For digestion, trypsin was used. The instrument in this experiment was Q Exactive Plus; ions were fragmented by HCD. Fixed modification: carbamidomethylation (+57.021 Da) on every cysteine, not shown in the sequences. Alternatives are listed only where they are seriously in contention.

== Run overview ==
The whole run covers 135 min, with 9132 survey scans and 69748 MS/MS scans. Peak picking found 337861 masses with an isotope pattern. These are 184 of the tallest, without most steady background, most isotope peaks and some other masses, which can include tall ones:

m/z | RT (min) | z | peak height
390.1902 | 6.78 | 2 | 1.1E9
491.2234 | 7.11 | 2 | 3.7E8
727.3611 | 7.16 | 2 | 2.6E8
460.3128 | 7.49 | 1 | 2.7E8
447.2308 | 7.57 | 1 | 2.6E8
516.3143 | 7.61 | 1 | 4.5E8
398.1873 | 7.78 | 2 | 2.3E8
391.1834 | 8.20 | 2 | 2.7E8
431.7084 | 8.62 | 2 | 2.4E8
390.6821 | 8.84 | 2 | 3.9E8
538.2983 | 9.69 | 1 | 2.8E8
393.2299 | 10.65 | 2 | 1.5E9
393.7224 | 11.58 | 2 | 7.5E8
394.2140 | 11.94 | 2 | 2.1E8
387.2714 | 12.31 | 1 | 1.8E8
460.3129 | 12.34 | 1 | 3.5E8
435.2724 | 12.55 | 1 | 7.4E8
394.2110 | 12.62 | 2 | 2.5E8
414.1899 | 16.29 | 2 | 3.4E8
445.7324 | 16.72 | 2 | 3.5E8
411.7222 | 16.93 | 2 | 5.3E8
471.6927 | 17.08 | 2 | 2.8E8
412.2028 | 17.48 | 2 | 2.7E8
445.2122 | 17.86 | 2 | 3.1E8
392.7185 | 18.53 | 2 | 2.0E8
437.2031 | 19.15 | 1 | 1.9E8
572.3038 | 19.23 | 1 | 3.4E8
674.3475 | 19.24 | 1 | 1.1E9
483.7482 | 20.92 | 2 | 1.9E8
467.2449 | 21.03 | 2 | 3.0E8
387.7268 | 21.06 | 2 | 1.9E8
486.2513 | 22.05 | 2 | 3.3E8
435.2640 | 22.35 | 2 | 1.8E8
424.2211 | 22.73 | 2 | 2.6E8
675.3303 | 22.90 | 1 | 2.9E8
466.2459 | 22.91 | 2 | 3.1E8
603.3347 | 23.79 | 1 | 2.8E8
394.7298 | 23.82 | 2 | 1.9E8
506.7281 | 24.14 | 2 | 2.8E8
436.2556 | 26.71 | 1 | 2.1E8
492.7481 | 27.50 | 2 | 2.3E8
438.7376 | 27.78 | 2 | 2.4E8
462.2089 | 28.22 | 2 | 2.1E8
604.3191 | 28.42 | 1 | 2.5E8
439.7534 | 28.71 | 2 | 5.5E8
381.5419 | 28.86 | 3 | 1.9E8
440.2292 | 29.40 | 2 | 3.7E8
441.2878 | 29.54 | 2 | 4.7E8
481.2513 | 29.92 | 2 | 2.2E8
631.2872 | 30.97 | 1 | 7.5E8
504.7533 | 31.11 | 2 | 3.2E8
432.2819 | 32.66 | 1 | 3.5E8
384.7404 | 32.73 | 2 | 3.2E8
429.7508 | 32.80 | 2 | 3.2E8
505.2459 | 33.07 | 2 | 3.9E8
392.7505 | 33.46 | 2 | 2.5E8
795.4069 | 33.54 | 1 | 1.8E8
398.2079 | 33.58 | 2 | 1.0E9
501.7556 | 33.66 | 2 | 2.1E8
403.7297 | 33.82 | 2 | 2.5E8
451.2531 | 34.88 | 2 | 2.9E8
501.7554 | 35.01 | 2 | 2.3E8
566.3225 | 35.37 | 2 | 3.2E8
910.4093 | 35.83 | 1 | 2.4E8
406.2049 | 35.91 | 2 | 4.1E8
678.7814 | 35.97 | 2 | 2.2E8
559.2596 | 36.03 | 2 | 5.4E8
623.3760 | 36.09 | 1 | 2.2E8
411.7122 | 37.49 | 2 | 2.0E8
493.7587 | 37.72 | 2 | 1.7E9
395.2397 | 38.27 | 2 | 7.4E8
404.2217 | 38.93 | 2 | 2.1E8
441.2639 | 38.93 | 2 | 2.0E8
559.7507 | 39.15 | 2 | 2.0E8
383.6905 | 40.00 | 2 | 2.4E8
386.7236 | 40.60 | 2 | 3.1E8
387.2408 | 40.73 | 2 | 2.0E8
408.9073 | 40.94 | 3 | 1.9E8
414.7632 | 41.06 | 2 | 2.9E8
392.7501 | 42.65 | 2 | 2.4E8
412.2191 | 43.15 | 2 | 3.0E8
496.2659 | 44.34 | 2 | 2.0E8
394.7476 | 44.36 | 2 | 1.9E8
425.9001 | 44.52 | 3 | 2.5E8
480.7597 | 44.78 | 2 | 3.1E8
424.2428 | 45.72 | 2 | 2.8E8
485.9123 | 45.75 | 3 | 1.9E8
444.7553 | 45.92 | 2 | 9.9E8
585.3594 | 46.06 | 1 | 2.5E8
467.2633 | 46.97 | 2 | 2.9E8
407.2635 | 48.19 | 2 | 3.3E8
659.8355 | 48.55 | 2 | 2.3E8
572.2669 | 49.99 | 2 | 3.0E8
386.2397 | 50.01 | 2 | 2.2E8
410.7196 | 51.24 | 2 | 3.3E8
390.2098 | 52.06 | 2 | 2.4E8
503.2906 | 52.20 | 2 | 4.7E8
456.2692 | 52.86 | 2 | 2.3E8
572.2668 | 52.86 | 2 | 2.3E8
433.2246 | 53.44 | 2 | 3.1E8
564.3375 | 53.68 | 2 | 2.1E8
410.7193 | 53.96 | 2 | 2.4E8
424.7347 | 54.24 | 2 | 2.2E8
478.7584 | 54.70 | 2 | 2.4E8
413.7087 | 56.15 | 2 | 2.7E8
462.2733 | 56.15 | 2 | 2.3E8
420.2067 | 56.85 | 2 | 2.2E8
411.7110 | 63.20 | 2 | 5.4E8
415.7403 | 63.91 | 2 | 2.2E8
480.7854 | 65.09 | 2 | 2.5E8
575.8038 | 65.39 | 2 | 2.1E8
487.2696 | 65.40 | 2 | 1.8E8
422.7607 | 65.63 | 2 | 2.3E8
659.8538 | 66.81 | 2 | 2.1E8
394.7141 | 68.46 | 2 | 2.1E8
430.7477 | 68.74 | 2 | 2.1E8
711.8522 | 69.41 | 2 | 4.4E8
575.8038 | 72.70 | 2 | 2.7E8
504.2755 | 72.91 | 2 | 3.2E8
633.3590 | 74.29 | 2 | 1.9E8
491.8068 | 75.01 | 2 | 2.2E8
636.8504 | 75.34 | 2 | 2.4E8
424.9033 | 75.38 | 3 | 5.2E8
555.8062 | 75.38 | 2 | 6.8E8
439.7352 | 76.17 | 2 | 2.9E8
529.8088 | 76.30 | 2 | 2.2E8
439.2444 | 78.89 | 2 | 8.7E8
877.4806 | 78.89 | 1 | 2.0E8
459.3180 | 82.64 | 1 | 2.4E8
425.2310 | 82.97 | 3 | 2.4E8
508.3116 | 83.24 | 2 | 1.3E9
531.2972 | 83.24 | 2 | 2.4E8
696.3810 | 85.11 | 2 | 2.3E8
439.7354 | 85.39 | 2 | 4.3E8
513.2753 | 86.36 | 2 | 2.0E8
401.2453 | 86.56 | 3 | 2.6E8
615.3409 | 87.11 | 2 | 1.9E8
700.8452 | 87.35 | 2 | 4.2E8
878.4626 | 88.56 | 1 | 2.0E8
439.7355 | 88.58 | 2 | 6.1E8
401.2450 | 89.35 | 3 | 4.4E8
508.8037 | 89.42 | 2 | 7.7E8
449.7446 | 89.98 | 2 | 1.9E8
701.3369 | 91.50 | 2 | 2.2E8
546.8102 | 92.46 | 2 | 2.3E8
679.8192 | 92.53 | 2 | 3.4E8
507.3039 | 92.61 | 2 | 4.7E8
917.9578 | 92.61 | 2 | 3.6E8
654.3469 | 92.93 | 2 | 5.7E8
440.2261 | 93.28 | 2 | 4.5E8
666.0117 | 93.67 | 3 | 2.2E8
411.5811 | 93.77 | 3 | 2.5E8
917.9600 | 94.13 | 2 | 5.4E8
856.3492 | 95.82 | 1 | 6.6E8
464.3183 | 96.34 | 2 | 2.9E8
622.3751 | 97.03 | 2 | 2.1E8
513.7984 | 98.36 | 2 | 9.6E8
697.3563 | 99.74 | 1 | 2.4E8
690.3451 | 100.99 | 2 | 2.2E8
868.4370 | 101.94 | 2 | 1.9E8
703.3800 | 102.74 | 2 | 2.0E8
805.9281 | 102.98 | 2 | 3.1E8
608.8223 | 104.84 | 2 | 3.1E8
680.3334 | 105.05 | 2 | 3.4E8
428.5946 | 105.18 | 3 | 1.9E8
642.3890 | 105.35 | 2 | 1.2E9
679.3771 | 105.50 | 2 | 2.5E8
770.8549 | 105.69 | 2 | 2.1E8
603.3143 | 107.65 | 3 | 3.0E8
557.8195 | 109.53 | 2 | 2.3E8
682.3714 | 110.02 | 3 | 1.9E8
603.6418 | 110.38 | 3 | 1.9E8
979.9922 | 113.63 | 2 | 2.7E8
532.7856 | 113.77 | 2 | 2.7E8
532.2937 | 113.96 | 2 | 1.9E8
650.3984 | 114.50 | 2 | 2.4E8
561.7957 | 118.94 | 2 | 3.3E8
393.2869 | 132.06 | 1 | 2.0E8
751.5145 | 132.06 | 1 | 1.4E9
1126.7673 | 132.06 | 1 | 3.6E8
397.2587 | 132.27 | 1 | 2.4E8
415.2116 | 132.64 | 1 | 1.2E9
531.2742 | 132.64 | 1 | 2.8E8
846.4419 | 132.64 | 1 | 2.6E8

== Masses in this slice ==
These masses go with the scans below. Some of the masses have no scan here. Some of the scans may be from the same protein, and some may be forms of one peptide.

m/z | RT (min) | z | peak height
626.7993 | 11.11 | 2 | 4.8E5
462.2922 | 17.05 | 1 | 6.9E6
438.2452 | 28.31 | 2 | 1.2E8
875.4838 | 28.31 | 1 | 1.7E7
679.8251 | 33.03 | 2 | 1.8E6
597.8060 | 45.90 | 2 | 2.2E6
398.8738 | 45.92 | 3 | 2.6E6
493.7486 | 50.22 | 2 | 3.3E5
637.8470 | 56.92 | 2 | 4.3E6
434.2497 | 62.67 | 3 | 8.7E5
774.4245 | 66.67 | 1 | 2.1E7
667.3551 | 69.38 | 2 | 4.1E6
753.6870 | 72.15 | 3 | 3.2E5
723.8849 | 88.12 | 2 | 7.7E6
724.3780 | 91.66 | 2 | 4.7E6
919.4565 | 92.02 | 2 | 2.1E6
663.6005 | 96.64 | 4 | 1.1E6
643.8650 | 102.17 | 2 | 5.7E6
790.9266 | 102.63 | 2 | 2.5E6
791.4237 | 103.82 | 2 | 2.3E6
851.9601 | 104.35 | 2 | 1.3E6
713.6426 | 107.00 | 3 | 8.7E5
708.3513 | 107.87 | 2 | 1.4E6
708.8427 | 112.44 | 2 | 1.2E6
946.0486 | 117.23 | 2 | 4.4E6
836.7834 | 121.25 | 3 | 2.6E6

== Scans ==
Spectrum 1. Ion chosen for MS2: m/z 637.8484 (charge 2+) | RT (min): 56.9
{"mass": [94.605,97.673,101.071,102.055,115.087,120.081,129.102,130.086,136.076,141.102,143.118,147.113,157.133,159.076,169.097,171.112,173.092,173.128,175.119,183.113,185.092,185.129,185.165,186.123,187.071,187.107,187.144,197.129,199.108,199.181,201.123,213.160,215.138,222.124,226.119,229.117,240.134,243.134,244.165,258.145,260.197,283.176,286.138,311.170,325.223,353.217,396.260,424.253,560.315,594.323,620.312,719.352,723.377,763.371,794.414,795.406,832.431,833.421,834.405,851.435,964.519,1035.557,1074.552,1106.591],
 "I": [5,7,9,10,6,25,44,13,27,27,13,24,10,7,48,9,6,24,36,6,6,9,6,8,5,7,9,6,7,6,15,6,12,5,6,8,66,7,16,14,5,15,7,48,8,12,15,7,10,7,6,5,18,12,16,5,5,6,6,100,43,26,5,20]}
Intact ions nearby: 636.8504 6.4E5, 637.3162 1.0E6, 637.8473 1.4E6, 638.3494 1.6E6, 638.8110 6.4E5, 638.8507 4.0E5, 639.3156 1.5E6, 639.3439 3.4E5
Rank 1: APAAIGAYSQAVR
Estimated probability: 0.99
What each peak is: 101.071: imm(Q); 136.076: imm(Y); 141.102: a2; 143.118: internal IG-CO; 157.133: internal AI-CO; 169.097: b2; 171.112: internal IG; 175.119: y1; 185.129: internal AI; 222.124: b3-H2O; 240.134: b3; 283.176: a4; 311.170: b4; 353.217: internal PAAI; 396.260: a5; 424.253: b5; 560.315: y5; 723.377: y6; 794.414: y7; 833.421: y8-H2O; 834.405: y8-NH3; 851.435: y8; 964.519: y9; 1035.557: y10; 1106.591: y11

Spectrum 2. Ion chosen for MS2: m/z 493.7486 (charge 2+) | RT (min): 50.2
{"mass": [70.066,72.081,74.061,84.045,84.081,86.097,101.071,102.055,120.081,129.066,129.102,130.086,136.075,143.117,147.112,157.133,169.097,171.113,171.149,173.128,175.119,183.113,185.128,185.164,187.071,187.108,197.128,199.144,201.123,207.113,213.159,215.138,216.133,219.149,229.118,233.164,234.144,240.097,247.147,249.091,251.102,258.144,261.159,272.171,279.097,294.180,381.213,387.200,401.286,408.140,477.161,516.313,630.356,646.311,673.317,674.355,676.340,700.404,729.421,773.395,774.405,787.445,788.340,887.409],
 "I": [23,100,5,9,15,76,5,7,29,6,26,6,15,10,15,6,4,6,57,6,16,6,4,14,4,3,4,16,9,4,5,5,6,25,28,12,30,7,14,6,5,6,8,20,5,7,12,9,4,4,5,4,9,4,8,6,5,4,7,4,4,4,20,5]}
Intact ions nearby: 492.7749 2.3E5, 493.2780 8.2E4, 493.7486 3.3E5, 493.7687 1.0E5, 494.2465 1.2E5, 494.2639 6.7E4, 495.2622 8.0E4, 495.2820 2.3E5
Rank 1: VVDYESFK
Estimated probability: 0.90
What each peak is: 72.081: imm(V); 84.045: imm(E-H2O); 84.081: imm(K-NH3); 102.055: imm(E); 120.081: imm(F); 129.102: y1-H2O; 130.086: y1-NH3; 136.075: imm(Y); 147.112: y1; 171.149: a2; 199.144: b2; 294.180: y2; 381.213: y3; 408.140: internal DYE; 673.317: y5; 788.340: y6; 887.409: y7

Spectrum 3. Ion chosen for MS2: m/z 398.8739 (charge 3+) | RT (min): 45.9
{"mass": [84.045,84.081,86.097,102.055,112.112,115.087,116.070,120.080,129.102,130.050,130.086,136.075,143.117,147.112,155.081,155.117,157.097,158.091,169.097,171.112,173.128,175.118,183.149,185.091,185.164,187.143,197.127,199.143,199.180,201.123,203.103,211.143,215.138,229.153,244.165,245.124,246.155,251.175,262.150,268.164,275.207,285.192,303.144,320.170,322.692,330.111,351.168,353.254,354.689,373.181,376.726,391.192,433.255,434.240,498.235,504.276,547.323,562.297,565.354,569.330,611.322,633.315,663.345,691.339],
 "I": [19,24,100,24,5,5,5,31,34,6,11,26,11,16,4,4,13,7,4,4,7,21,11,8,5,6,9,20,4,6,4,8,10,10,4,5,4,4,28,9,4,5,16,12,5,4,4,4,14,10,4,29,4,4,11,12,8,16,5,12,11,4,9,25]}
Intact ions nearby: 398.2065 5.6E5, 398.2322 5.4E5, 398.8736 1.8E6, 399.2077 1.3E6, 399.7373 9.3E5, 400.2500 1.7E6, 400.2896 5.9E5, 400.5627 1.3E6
Rank 1: YRIEELESR
Estimated probability: 0.99
What each peak is: 84.045: imm(E-H2O); 86.097: imm(L/I); 102.055: imm(E); 136.075: imm(Y); 158.091: y1-NH3; 175.118: y1; 245.124: y2-NH3; 262.150: y2; 303.144: b2-NH3; 320.170: b2; 373.181: y3-H2O; 391.192: y3; 433.255: b3; 504.276: y4; 562.297: b4; 633.315: y5; 663.345: a5; 691.339: b5

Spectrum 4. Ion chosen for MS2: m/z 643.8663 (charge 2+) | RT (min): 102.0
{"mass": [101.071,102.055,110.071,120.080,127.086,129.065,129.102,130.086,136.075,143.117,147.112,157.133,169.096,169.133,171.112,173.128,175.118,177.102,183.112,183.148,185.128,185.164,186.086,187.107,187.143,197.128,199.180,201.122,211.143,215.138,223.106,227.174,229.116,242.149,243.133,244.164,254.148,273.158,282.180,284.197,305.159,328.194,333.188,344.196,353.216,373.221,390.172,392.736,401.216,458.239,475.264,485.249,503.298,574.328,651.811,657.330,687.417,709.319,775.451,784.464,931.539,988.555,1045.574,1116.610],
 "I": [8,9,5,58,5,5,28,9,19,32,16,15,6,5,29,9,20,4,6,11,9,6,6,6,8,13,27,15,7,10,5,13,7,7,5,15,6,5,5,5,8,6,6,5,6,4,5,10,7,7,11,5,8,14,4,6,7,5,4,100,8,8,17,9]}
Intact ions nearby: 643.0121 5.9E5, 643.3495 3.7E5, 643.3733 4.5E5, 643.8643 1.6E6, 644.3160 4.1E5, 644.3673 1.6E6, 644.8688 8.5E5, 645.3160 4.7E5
Rank 1: GLAGGFPLAAVTGR
Estimated probability: 0.99
What each peak is: 101.071: internal AG-CO; 120.080: imm(F); 129.065: internal AG; 143.117: a2; 157.133: internal LA-CO; 171.112: b2; 173.128: internal VT-CO; 175.118: y1; 183.112: internal VT-H2O; 183.148: internal PL-CO; 185.128: internal LA; 186.086: internal AGG; 201.122: internal VT; 211.143: internal PL; 242.149: b3; 282.180: internal PLA; 333.188: y3; 353.216: internal PLAA; 392.736: y8²⁺; 485.249: b6-H2O; 574.328: y6; 687.417: y7; 784.464: y8; 931.539: y9; 988.555: y10; 1045.574: y11; 1116.610: y12

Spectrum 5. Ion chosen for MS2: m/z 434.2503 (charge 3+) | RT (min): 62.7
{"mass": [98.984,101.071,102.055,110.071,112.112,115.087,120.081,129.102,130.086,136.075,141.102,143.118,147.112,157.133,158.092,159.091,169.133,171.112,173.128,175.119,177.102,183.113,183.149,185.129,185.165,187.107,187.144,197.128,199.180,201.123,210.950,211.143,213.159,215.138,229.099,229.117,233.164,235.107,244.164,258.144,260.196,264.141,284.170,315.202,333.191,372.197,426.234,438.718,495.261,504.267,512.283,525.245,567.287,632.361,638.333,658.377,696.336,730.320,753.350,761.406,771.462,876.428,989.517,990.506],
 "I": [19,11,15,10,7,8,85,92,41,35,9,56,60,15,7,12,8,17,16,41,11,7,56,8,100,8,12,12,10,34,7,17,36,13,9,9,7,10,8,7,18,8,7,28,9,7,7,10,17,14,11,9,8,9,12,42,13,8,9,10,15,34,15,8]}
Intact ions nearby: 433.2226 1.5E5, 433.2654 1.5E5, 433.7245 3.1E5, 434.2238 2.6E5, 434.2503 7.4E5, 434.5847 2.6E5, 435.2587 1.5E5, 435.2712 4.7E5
Rank 1: VLVLN[Deamidated]EKDELK
Estimated probability: 0.99
What each peak is: 102.055: imm(E); 129.102: y1-H2O; 130.086: y1-NH3; 147.112: y1; 185.165: a2; 213.159: b2; 260.196: y2; 372.197: y6-H2O²⁺; 438.718: y7²⁺; 495.261: y8²⁺; 504.267: y4; 632.361: y5; 761.406: y6; 876.428: y7; 989.517: y8

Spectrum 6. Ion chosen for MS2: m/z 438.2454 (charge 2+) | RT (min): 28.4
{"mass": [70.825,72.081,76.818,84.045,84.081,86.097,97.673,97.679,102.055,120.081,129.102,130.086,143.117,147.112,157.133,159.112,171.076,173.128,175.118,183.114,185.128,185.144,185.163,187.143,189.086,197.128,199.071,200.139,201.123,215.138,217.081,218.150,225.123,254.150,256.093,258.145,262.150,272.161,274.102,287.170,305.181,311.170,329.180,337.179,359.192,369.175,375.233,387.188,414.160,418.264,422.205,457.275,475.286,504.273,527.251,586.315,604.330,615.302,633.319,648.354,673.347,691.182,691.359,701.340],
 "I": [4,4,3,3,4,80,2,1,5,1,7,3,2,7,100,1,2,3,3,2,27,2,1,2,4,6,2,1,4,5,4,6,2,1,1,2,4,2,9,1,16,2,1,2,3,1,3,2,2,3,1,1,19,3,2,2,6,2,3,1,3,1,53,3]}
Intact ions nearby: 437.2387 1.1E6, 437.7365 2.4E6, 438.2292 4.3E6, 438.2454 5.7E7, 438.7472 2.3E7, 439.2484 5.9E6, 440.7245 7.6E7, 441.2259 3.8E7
Rank 1: ALSEGLSAK
Estimated probability: 0.99
What each peak is: 84.045: imm(E-H2O); 84.081: imm(K-NH3); 86.097: imm(L/I); 102.055: imm(E); 129.102: y1-H2O; 130.086: y1-NH3; 147.112: y1; 157.133: a2; 185.128: b2; 189.086: internal SE-CO; 199.071: internal SE-H2O; 200.139: y2-H2O; 201.123: y2-NH3; 217.081: internal SE; 218.150: y2; 254.150: b3-H2O; 256.093: internal SEG-H2O; 258.145: internal GLS; 272.161: b3; 274.102: internal SEG; 287.170: y3-H2O; 305.181: y3; 329.180: internal GLSA; 337.179: y7-H2O²⁺; 387.188: internal LSEG; 418.264: y4; 457.275: y5-H2O; 475.286: y5; 586.315: y6-H2O; 604.330: y6; 673.347: y7-H2O; 691.359: y7

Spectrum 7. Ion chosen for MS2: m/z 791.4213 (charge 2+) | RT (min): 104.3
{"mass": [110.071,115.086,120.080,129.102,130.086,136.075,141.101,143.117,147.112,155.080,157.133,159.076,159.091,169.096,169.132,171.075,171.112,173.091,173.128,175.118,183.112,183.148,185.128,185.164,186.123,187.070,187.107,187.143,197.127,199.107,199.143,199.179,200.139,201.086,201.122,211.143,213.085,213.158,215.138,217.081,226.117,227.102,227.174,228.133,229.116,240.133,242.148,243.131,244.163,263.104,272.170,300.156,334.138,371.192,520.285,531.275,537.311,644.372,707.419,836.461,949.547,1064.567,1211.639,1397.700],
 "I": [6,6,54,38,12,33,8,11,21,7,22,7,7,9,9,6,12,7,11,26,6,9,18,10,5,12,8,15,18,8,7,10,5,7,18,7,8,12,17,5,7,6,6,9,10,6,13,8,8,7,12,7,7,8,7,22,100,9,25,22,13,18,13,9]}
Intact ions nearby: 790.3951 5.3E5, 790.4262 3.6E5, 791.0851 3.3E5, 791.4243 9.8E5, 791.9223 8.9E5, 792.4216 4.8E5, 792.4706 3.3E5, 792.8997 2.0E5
Rank 1: ALGEFN[Deamidated]LEGIPPAPR
Estimated probability: 0.99
What each peak is: 120.080: imm(F); 141.101: internal PA-CO; 143.117: internal LG-CO; 157.133: a2; 159.076: internal GE-CO; 169.096: internal PA; 171.112: internal LG; 175.118: y1; 183.148: internal IP-CO; 185.128: b2; 187.070: internal GE; 201.122: internal N[Deamidated]L-CO; 211.143: internal IP; 215.138: internal LE-CO; 229.116: internal N[Deamidated]L; 242.148: b3; 243.131: internal LE; 272.170: y2; 300.156: internal LGE; 334.138: internal GEF; 371.192: b4; 520.285: y5-NH3; 537.311: y5; 707.419: y7; 836.461: y8; 949.547: y9; 1064.567: y10; 1211.639: y11; 1397.700: y13

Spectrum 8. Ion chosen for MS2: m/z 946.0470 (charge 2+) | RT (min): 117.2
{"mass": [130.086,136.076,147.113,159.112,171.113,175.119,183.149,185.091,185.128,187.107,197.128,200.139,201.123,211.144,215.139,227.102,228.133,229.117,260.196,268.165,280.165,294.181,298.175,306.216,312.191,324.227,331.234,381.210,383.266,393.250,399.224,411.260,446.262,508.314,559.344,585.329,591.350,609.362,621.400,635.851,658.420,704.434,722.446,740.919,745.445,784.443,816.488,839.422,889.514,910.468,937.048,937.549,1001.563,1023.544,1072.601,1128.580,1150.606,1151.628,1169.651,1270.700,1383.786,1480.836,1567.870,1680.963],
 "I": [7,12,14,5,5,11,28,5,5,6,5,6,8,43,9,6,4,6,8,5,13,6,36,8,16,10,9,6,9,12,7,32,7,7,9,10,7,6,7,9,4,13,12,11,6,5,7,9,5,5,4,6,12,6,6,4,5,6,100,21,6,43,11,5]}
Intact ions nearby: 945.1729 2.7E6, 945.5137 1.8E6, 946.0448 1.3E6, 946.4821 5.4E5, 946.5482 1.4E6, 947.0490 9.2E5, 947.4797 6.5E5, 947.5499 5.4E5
Rank 1: LPLSPLTPAGQASVLDALK
Estimated probability: 0.99
What each peak is: 130.086: y1-NH3; 147.113: y1; 159.112: internal SV-CO; 183.149: a2; 185.091: internal SP; 185.128: internal AL; 187.107: internal SV; 197.128: internal LT-H2O; 201.123: internal LS; 211.144: b2; 215.139: internal LT; 229.117: internal LD; 260.196: y2; 280.165: internal PLS-H2O; 294.181: internal PLT-H2O; 298.175: internal PLS; 306.216: b3-H2O; 312.191: internal PLT; 324.227: b3; 331.234: y3; 383.266: a4; 393.250: b4-H2O; 399.224: internal SPLT; 411.260: b4; 446.262: y4; 508.314: b5; 559.344: y5; 585.329: y12²⁺; 609.362: internal PLSPLT; 621.400: b6; 635.851: y13²⁺; 658.420: y6; 704.434: b7-H2O; 722.446: b7; 740.919: y15²⁺; 745.445: y7; 784.443: y16²⁺; 816.488: y8; 889.514: y18²⁺; 937.048: precursor-H2O²⁺; 937.549: precursor-H2O²⁺ 13C; 1001.563: y10; 1072.601: y11; 1151.628: y12-H2O; 1169.651: y12; 1270.700: y13; 1383.786: y14; 1480.836: y15; 1567.870: y16; 1680.963: y17

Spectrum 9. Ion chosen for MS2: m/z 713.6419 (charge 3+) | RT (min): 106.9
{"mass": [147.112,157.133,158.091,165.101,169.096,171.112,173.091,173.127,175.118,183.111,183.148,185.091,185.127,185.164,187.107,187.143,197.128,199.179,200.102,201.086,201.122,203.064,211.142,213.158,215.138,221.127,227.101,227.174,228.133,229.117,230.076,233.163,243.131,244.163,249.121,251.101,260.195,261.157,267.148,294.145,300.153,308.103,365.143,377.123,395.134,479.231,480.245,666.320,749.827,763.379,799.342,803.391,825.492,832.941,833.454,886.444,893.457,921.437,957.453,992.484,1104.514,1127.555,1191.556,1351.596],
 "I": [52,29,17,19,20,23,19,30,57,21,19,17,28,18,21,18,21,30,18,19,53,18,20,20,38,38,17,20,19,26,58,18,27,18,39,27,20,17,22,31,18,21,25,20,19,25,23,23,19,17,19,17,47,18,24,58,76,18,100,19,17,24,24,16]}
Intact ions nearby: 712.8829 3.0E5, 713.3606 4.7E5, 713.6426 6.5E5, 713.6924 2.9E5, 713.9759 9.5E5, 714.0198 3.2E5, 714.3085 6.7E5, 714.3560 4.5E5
Rank 1: GGDYTFFCSFPGHWSVM[Oxidation]K
Estimated probability: 0.99
What each peak is: 147.112: y1; 230.076: b3; 294.145: y2; 377.123: internal FCS-H2O; 395.134: internal FCS; 479.231: y8²⁺; 480.245: y4; 666.320: y5; 749.827: y12²⁺; 803.391: y6; 893.457: y8-CH4SO; 957.453: y8; 1104.514: y9; 1127.555: y10-CH4SO; 1191.556: y10; 1351.596: y11

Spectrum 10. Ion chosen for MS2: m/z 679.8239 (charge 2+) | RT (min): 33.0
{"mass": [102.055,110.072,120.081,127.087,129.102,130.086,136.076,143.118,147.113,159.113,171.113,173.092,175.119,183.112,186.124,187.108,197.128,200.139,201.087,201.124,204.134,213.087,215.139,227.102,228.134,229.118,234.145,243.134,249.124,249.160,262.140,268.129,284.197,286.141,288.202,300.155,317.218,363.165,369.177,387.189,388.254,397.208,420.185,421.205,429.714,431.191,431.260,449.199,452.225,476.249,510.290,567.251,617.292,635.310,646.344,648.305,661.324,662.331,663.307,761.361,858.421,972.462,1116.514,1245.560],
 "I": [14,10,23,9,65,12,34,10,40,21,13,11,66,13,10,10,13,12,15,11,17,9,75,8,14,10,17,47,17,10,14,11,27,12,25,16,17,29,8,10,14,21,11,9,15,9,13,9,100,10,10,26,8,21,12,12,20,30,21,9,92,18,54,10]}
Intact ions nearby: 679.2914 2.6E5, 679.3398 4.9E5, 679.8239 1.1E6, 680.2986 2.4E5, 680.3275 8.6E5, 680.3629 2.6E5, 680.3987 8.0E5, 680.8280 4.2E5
Rank 1: IEGSNPDQ[Deamidated]EAGIK
Estimated probability: 0.95
What each peak is: 102.055: imm(E); 129.102: y1-H2O; 130.086: y1-NH3; 147.113: y1; 215.139: a2; 243.134: b2; 300.155: b3; 317.218: y3; 369.177: b4-H2O; 387.189: b4; 388.254: y4; 429.714: y8²⁺; 646.344: y6; 761.361: y7; 858.421: y8; 972.462: y9; 1116.514: y11; 1245.560: y12

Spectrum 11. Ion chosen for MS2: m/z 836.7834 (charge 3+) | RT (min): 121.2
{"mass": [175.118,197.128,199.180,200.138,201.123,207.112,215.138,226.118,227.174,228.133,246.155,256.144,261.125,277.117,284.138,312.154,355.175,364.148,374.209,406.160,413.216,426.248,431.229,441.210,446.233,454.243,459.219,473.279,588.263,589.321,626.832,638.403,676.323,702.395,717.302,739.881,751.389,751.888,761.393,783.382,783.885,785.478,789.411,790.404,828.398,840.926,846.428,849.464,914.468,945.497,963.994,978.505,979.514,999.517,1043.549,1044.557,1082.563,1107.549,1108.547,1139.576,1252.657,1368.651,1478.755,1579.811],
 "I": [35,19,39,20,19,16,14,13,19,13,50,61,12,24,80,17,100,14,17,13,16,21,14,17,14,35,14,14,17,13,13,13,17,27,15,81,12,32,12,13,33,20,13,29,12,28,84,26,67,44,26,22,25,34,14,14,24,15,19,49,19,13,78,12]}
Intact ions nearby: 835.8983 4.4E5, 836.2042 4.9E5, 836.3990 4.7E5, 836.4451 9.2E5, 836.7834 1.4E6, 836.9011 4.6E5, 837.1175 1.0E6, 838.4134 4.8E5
Rank 1: LIPWAVFTTPELGHVGLTEAEAR with an M+1 precursor
Estimated probability: 0.99
What each peak is: 175.118: y1; 197.128: internal LT-H2O; 199.180: a2; 215.138: internal LT; 227.174: b2; 246.155: y2; 256.144: internal PW-CO; 284.138: internal PW; 355.175: internal PWA; 446.233: y4; 454.243: internal PWAV; 626.832: y12²⁺; 676.323: y6; 739.881: y14²⁺; 789.411: y7; 790.404: y15²⁺; 840.926: y16²⁺; 846.428: y8; 914.468: y17²⁺; 945.497: y9; 963.994: y18²⁺; 999.517: y19²⁺; 1082.563: y10; 1139.576: y11; 1252.657: y12; 1478.755: y14; 1579.811: y15

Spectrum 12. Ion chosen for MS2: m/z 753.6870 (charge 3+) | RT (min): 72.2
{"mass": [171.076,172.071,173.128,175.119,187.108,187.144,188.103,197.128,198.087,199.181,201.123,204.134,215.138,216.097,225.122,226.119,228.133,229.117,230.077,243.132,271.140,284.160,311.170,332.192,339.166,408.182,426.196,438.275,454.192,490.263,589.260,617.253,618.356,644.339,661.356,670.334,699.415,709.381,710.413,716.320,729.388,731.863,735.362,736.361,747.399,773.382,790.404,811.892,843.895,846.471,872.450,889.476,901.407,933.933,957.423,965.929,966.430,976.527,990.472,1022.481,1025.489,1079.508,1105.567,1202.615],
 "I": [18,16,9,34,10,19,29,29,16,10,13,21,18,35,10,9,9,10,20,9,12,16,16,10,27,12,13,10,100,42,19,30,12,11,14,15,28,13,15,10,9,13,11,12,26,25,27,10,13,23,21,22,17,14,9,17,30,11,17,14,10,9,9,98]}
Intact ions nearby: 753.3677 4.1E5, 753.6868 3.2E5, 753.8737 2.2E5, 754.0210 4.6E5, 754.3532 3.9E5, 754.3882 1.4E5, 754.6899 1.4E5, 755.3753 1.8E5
Rank 1: NTLEDAM[Oxidation]EHPENYPNLTVR
Estimated probability: 0.99
What each peak is: 175.119: y1; 188.103: a2; 198.087: b2-H2O; 216.097: b2; 311.170: b3-H2O; 670.334: y11²⁺; 699.415: y6; 843.895: y14²⁺; 901.407: y15²⁺; 933.933: y16-CH4SO²⁺; 957.423: y16-NH3²⁺; 965.929: y16²⁺; 966.430: y16²⁺ 13C; 976.527: y8; 990.472: y17-CH4SO²⁺; 1022.481: y17²⁺; 1105.567: y9; 1202.615: y10

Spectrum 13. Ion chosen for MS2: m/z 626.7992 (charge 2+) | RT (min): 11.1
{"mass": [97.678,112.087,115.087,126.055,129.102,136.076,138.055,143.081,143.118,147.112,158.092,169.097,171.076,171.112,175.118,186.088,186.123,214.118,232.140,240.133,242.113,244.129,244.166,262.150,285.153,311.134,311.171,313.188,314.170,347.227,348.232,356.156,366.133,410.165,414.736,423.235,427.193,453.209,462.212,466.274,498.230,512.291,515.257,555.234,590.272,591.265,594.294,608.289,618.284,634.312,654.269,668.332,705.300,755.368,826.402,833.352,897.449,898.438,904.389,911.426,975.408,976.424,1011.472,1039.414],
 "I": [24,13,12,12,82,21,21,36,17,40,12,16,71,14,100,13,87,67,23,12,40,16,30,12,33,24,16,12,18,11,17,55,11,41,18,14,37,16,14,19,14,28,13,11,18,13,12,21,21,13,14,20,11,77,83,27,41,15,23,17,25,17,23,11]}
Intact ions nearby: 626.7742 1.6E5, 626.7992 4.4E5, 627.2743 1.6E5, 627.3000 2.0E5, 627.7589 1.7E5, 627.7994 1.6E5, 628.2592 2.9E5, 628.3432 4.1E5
Rank 1: [Delta:H(2)C(2)]-SGANAASSDYKR
Estimated probability: 0.85
What each peak is: 112.087: imm(R-NH3); 136.076: imm(Y); 143.081: a2; 158.092: y1-NH3; 171.076: b2; 175.118: y1; 186.088: internal AN; 214.118: a3; 242.113: b3; 356.156: b4; 410.165: b5-NH3; 427.193: b5; 466.274: y3; 498.230: b6; 618.284: precursor-NH3²⁺; 668.332: y5; 755.368: y6; 826.402: y7; 897.449: y8; 1011.472: y9

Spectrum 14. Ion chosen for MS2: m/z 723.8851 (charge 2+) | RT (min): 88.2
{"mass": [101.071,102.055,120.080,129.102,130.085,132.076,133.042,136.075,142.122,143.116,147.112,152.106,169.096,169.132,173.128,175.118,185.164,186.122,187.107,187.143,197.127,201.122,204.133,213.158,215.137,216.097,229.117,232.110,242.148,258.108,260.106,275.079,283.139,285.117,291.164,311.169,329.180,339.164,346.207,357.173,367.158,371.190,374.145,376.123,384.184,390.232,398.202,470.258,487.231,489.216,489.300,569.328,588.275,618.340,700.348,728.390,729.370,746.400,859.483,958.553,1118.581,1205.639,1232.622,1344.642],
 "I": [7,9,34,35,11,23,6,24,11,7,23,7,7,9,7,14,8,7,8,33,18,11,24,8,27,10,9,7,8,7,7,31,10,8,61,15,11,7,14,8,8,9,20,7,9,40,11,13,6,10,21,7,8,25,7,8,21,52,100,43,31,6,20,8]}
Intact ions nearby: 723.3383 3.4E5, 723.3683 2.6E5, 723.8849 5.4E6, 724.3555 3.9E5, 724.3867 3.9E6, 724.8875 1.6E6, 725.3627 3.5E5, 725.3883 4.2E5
Rank 1: LTNCVIQEVVSGK
Estimated probability: 0.99
What each peak is: 101.071: imm(Q); 102.055: imm(E); 129.102: y1-H2O; 130.085: y1-NH3; 133.042: imm(C(cam)); 147.112: y1; 185.164: internal VI-CO; 186.122: y2-H2O; 187.107: y2-NH3; 187.143: a2; 197.127: b2-H2O; 201.122: internal EV-CO; 204.133: y2; 213.158: internal VI; 215.137: b2; 216.097: internal TN; 229.117: internal EV; 232.110: internal CV-CO; 242.148: internal IQ; 258.108: internal QE; 260.106: internal CV; 275.079: internal NC; 291.164: y3; 311.169: b3-H2O; 329.180: b3; 339.164: internal QEV-H2O; 357.173: internal QEV; 371.190: internal IQE; 374.145: internal NCV; 376.123: internal TNC; 390.232: y4; 470.258: internal VIQE; 487.231: internal NCVI; 489.300: y5; 588.275: b5; 618.340: y6; 728.390: y7-H2O; 729.370: y7-NH3; 746.400: y7; 859.483: y8; 958.553: y9; 1118.581: y10; 1232.622: y11

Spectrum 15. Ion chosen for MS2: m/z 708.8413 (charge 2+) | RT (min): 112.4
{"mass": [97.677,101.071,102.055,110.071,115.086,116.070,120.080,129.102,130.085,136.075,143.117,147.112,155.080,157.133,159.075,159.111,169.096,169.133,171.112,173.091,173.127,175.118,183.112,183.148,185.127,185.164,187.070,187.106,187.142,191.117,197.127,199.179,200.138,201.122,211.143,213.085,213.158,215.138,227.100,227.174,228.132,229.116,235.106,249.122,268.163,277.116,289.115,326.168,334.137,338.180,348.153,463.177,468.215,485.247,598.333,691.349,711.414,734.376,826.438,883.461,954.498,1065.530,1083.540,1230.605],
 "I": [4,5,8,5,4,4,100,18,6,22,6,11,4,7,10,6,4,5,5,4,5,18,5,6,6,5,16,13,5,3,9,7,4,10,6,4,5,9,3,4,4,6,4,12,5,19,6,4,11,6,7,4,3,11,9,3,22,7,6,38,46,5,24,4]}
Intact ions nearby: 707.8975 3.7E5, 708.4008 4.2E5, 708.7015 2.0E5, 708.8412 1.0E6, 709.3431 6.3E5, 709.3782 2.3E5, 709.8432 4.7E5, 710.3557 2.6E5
Rank 1: N[Deamidated]AFEAGDLLFYR
Estimated probability: 0.98
What each peak is: 102.055: imm(E); 120.080: imm(F); 136.075: imm(Y); 159.075: a2; 175.118: y1; 187.070: b2; 199.179: internal LL-CO; 201.122: internal DL-CO; 227.174: internal LL; 229.116: internal DL; 249.122: internal FE-CO; 277.116: internal FE; 334.137: b3; 338.180: y2; 348.153: internal AFE; 463.177: b4; 485.247: y3; 598.333: y4; 711.414: y5; 826.438: y6; 883.461: y7; 954.498: y8; 1065.530: y9-H2O; 1083.540: y9; 1230.605: y10

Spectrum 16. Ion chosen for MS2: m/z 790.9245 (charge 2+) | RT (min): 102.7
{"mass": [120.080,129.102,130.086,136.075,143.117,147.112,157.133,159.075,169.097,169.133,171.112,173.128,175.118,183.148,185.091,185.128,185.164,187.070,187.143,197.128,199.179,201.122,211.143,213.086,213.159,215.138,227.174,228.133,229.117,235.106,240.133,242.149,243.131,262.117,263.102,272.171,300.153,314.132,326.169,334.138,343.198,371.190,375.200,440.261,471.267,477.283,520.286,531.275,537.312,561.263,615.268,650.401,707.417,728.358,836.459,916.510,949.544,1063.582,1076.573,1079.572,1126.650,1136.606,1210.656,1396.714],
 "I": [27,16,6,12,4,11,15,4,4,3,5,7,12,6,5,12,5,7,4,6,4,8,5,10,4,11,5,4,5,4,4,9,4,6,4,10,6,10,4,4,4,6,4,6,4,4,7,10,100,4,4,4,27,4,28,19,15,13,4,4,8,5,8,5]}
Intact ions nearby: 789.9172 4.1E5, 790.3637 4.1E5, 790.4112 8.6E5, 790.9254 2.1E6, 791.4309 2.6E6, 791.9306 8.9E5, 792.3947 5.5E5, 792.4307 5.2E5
Against scan 7, this peptide measures about 0.99 Da lighter. The peaks in common include that scan's b3, b4, y1, y2, y5, y7, y8 and y9. Moved by the same mass: scan 7's y10 to 1063.582, y11 to 1210.656, y13 to 1396.714.
Rank 1: ALGEFNLEGIPPAPR
Estimated probability: 0.99
What each peak is: 120.080: imm(F); 143.117: internal LG-CO; 157.133: a2; 159.075: internal GE-CO; 169.097: internal PA; 171.112: internal LG; 175.118: y1; 183.148: internal IP-CO; 185.128: b2; 187.070: internal GE; 211.143: internal IP; 215.138: internal LE-CO; 228.133: internal NL; 242.149: b3; 243.131: internal LE; 262.117: internal FN; 272.171: y2; 300.153: internal LGE; 334.138: internal GEF; 343.198: a4; 371.190: b4; 375.200: internal FNL; 440.261: y4; 520.286: y5-NH3; 537.312: y5; 615.268: b6-NH3; 650.401: y6; 707.417: y7; 728.358: b7-NH3; 836.459: y8; 949.544: y9; 1063.582: y10; 1210.656: y11; 1396.714: y13

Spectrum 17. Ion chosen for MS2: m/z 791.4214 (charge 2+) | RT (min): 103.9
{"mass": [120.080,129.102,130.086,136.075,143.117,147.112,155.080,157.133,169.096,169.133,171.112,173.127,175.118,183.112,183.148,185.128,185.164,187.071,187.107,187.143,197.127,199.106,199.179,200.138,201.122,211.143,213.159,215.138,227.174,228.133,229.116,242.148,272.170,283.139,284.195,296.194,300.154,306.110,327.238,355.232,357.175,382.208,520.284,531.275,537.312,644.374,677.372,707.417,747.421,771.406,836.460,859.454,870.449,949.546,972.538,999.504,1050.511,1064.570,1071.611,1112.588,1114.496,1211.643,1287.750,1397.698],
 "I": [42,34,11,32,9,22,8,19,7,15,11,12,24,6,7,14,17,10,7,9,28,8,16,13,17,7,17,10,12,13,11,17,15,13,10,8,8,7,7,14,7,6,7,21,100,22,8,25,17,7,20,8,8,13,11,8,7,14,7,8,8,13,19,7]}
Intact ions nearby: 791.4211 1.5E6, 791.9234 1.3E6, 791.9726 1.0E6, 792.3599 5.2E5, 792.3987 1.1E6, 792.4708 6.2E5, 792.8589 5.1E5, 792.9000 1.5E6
Same precursor as scan 7 and at about the same time. Recurring here: scan 7's y2, y5, y7, y8, y9, y10, y11 and y13.
Rank 1: ALGEFN[Deamidated]LEGIPPAPR
Estimated probability: 0.99
What each peak is: 120.080: imm(F); 157.133: a2; 175.118: y1; 185.128: b2; 242.148: b3; 272.170: y2; 300.154: internal LGE; 520.284: y5-NH3; 537.312: y5; 707.417: y7; 836.460: y8; 949.546: y9; 1064.570: y10; 1211.643: y11; 1397.698: y13

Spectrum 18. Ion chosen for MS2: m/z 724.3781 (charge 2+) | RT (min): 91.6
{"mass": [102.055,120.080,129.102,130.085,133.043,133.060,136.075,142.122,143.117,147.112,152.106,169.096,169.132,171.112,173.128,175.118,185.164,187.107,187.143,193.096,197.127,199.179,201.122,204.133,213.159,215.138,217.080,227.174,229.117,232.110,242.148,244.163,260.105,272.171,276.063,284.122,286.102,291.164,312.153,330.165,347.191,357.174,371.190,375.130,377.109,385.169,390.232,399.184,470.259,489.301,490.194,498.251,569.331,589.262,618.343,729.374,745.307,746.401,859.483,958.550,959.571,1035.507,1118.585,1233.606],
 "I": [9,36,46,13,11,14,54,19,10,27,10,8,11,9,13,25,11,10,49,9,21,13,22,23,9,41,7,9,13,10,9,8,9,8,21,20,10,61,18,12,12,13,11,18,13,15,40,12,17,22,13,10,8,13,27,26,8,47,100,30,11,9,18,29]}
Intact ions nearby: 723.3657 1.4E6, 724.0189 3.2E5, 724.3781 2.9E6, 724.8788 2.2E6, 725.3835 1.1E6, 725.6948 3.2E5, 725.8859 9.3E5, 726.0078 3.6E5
Against scan 14, the neutral mass is about 0.99 Da heavier. Recurring here: that scan's y3, y4, y5, y6, y7, y8, y9 and y10. Moved by the same mass: that scan's b3 to 330.165, b5 to 589.262, y11 to 1233.606.
Rank 1: LTN[Deamidated]CVIQEVVSGK
Estimated probability: 0.99
What each peak is: 102.055: imm(E); 129.102: y1-H2O; 130.085: y1-NH3; 133.043: imm(C(cam)); 147.112: y1; 185.164: internal VI-CO; 187.107: y2-NH3; 187.143: a2; 197.127: b2-H2O; 201.122: internal EV-CO; 204.133: y2; 213.159: internal VI; 215.138: b2; 217.080: internal TN[Deamidated]; 229.117: internal EV; 232.110: internal CV-CO; 242.148: internal IQ; 260.105: internal CV; 276.063: internal N[Deamidated]C; 291.164: y3; 312.153: b3-H2O; 330.165: b3; 357.174: internal QEV; 371.190: internal IQE; 375.130: internal N[Deamidated]CV; 377.109: internal TN[Deamidated]C; 390.232: y4; 470.259: internal VIQE; 489.301: y5; 490.194: b4; 589.262: b5; 618.343: y6; 729.374: y7-NH3; 746.401: y7; 859.483: y8; 958.550: y9; 1118.585: y10; 1233.606: y11

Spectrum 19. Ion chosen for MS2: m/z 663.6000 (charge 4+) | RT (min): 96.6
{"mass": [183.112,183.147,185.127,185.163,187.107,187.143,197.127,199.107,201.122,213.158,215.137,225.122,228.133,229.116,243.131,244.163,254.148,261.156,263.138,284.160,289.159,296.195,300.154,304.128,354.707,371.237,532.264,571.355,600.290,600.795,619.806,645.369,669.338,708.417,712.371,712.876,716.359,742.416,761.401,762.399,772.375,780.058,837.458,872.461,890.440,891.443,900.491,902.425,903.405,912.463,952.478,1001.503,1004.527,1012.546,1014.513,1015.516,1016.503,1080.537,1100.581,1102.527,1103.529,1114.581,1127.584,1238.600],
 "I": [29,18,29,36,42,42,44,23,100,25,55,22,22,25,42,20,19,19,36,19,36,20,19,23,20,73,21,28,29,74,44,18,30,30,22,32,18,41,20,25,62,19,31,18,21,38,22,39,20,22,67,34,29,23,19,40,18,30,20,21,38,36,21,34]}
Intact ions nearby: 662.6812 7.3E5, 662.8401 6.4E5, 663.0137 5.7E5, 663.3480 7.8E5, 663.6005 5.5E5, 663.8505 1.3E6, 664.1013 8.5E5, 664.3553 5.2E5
Rank 1: VTIGFRPESLDVVSAQDEHSIPVR
Estimated probability: 0.90
What each peak is: 183.112: b2-H2O; 201.122: b2; 296.195: b3-H2O; 354.707: y6²⁺; 371.237: y3; 532.264: y9-NH3²⁺; 571.355: y5; 619.806: y11²⁺; 669.338: y12²⁺; 708.417: y6; 780.058: y21³⁺; 837.458: y7; 900.491: b8; 952.478: y8; 1080.537: y9; 1238.600: y11

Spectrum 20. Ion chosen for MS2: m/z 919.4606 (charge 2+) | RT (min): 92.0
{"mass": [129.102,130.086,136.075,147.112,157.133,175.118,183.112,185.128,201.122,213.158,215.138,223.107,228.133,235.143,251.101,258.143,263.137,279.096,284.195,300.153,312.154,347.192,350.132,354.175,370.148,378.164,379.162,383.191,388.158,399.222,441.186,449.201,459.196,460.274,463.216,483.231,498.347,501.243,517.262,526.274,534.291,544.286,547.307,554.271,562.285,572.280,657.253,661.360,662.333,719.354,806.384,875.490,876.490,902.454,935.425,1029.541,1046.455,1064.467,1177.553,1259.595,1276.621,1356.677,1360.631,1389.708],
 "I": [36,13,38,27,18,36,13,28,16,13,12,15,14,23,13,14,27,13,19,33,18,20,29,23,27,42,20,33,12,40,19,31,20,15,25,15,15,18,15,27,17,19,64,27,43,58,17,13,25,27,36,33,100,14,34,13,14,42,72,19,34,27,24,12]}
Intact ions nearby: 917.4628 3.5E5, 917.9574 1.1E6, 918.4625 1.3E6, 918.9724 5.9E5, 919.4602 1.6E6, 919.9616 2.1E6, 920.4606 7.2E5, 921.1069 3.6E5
Rank 1: VYDALVLEESGDSLAEK
Estimated probability: 0.99
What each peak is: 129.102: y1-H2O; 130.086: y1-NH3; 136.075: imm(Y); 147.112: y1; 157.133: internal AL-CO; 183.112: internal SL-H2O; 185.128: internal AL; 201.122: internal SL; 213.158: internal LV; 235.143: a2; 251.101: internal YD-CO; 258.143: y2-H2O; 263.137: b2; 279.096: internal YD; 284.195: internal ALV; 300.153: internal DAL; 347.192: y3; 350.132: internal YDA; 378.164: b3; 399.222: internal DALV; 449.201: b4; 460.274: y4; 463.216: internal YDAL; 534.291: a5; 547.307: y5; 562.285: b5; 662.333: y6; 719.354: y7; 806.384: y8; 935.425: y9; 1046.455: y10-H2O; 1064.467: y10; 1177.553: y11; 1259.595: y12-NH3; 1276.621: y12; 1360.631: b13-H2O; 1389.708: y13

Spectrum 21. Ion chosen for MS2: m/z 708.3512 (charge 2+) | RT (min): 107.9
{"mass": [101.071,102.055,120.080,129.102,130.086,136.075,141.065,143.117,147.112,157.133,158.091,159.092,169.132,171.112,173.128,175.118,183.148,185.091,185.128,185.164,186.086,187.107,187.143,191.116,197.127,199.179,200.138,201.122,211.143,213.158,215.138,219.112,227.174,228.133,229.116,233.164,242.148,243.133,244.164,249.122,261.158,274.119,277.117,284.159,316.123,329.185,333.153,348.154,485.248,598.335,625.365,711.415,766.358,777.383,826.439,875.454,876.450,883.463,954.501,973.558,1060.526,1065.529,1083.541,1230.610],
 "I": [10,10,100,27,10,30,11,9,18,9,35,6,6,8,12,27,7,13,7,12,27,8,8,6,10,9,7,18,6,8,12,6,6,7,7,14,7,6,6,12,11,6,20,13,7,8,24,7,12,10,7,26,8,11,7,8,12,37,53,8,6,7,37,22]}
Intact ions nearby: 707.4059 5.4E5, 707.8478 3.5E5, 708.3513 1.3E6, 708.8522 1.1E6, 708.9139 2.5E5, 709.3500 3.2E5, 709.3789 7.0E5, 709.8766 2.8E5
Compared with scan 15, the neutral mass is about 0.98 Da lighter. Shared peaks include that scan's y3, y4, y5, y6, y7, y8, y9 and y10. Shifted by that mass: that scan's b2 to 186.086, b3 to 333.153.
Rank 1: NAFEAGDLLFYR
Estimated probability: 0.99
What each peak is: 102.055: imm(E); 120.080: imm(F); 136.075: imm(Y); 158.091: a2; 175.118: y1; 186.086: b2; 191.116: internal AF-CO; 199.179: internal LL-CO; 201.122: internal DL-CO; 219.112: internal AF; 227.174: internal LL; 229.116: internal DL; 233.164: internal LF-CO; 249.122: internal FE-CO; 261.158: internal LF; 277.117: internal FE; 333.153: b3; 348.154: internal AFE; 485.248: y3; 598.335: y4; 711.415: y5; 826.439: y6; 883.463: y7; 954.501: y8; 1065.529: y9-H2O; 1083.541: y9; 1230.610: y10

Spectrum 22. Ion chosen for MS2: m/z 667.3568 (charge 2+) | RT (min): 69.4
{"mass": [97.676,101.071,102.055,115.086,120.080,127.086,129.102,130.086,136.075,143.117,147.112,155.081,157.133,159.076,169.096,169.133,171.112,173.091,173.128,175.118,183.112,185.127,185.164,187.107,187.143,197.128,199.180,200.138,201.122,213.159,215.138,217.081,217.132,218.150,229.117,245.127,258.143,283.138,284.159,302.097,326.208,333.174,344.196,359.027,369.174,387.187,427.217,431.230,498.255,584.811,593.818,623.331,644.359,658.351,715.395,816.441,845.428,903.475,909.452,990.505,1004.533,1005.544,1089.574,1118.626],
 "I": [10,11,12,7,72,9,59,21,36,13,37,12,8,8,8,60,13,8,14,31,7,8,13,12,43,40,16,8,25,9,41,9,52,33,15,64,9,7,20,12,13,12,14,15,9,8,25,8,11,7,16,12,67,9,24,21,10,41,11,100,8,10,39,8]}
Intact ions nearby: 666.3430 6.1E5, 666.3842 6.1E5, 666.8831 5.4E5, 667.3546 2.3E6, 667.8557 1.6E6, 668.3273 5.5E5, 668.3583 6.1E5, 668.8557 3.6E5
Rank 1: FPVSSTAPTLDAK
Estimated probability: 0.99
What each peak is: 120.080: imm(F); 129.102: y1-H2O; 130.086: y1-NH3; 147.112: y1; 155.081: internal TA-H2O; 169.096: internal AP; 169.133: internal PV-CO; 173.091: internal TA; 187.107: internal VS; 187.143: internal TL-CO; 197.128: internal PV; 200.138: y2-H2O; 201.122: y2-NH3; 215.138: internal TL; 217.132: a2; 218.150: y2; 229.117: internal LD; 245.127: b2; 284.159: internal PVS; 333.174: y3; 344.196: b3; 427.217: internal PTLD; 431.230: b4; 498.255: internal PTLDA; 584.811: y12-H2O²⁺; 593.818: y12²⁺; 644.359: y6; 658.351: precursor-H2O²⁺; 715.395: y7; 816.441: y8; 903.475: y9; 990.505: y10; 1089.574: y11

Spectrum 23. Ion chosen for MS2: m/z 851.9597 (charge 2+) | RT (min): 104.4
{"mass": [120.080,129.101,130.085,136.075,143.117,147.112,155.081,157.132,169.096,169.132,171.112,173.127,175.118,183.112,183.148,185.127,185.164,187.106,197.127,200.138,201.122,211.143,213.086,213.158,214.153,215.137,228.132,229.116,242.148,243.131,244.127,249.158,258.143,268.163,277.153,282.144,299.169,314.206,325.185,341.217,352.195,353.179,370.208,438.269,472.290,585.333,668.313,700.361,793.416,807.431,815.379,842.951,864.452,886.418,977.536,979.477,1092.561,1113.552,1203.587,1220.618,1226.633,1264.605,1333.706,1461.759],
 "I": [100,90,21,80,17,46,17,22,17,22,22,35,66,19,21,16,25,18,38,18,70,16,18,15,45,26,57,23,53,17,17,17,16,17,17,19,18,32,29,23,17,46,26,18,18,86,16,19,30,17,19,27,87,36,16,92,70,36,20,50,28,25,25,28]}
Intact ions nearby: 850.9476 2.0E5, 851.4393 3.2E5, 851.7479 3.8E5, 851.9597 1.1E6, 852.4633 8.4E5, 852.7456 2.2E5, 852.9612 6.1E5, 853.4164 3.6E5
Rank 1: QIGAIQLDASFSPISR
Estimated probability: 0.99
What each peak is: 120.080: imm(F); 175.118: y1; 214.153: a2; 242.148: b2; 282.144: b3-NH3; 299.169: b3; 352.195: b4-H2O; 353.179: b4-NH3; 370.208: b4; 472.290: y4; 793.416: y7; 842.951: precursor-H2O²⁺; 864.452: y8; 979.477: y9; 1092.561: y10; 1203.587: y11-NH3; 1220.618: y11; 1333.706: y12; 1461.759: y14

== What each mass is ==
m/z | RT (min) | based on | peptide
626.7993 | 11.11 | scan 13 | [Delta:H(2)C(2)]-SGANAASSDYKR
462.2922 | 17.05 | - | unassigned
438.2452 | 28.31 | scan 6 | ALSEGLSAK
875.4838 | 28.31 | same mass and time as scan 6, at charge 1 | ALSEGLSAK
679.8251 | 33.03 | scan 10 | IEGSNPDQ[Deamidated]EAGIK
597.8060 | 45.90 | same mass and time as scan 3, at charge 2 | YRIEELESR
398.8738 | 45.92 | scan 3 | YRIEELESR
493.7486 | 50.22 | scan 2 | VVDYESFK
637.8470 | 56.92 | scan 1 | APAAIGAYSQAVR
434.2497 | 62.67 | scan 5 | VLVLN[Deamidated]EKDELK
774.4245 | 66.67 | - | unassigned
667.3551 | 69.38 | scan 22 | FPVSSTAPTLDAK
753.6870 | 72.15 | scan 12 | NTLEDAM[Oxidation]EHPENYPNLTVR
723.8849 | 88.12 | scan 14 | LTNCVIQEVVSGK
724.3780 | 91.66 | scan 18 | LTN[Deamidated]CVIQEVVSGK
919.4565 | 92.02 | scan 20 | VYDALVLEESGDSLAEK
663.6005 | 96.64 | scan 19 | VTIGFRPESLDVVSAQDEHSIPVR
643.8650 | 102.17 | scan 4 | GLAGGFPLAAVTGR
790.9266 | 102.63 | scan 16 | ALGEFNLEGIPPAPR
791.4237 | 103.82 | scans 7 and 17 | ALGEFN[Deamidated]LEGIPPAPR
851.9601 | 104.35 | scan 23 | QIGAIQLDASFSPISR
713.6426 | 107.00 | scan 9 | GGDYTFFCSFPGHWSVM[Oxidation]K
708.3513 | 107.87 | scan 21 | NAFEAGDLLFYR
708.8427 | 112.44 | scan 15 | N[Deamidated]AFEAGDLLFYR
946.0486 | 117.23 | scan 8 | LPLSPLTPAGQASVLDALK
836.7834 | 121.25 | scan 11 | LIPWAVFTTPELGHVGLTEAEAR with an M+1 precursor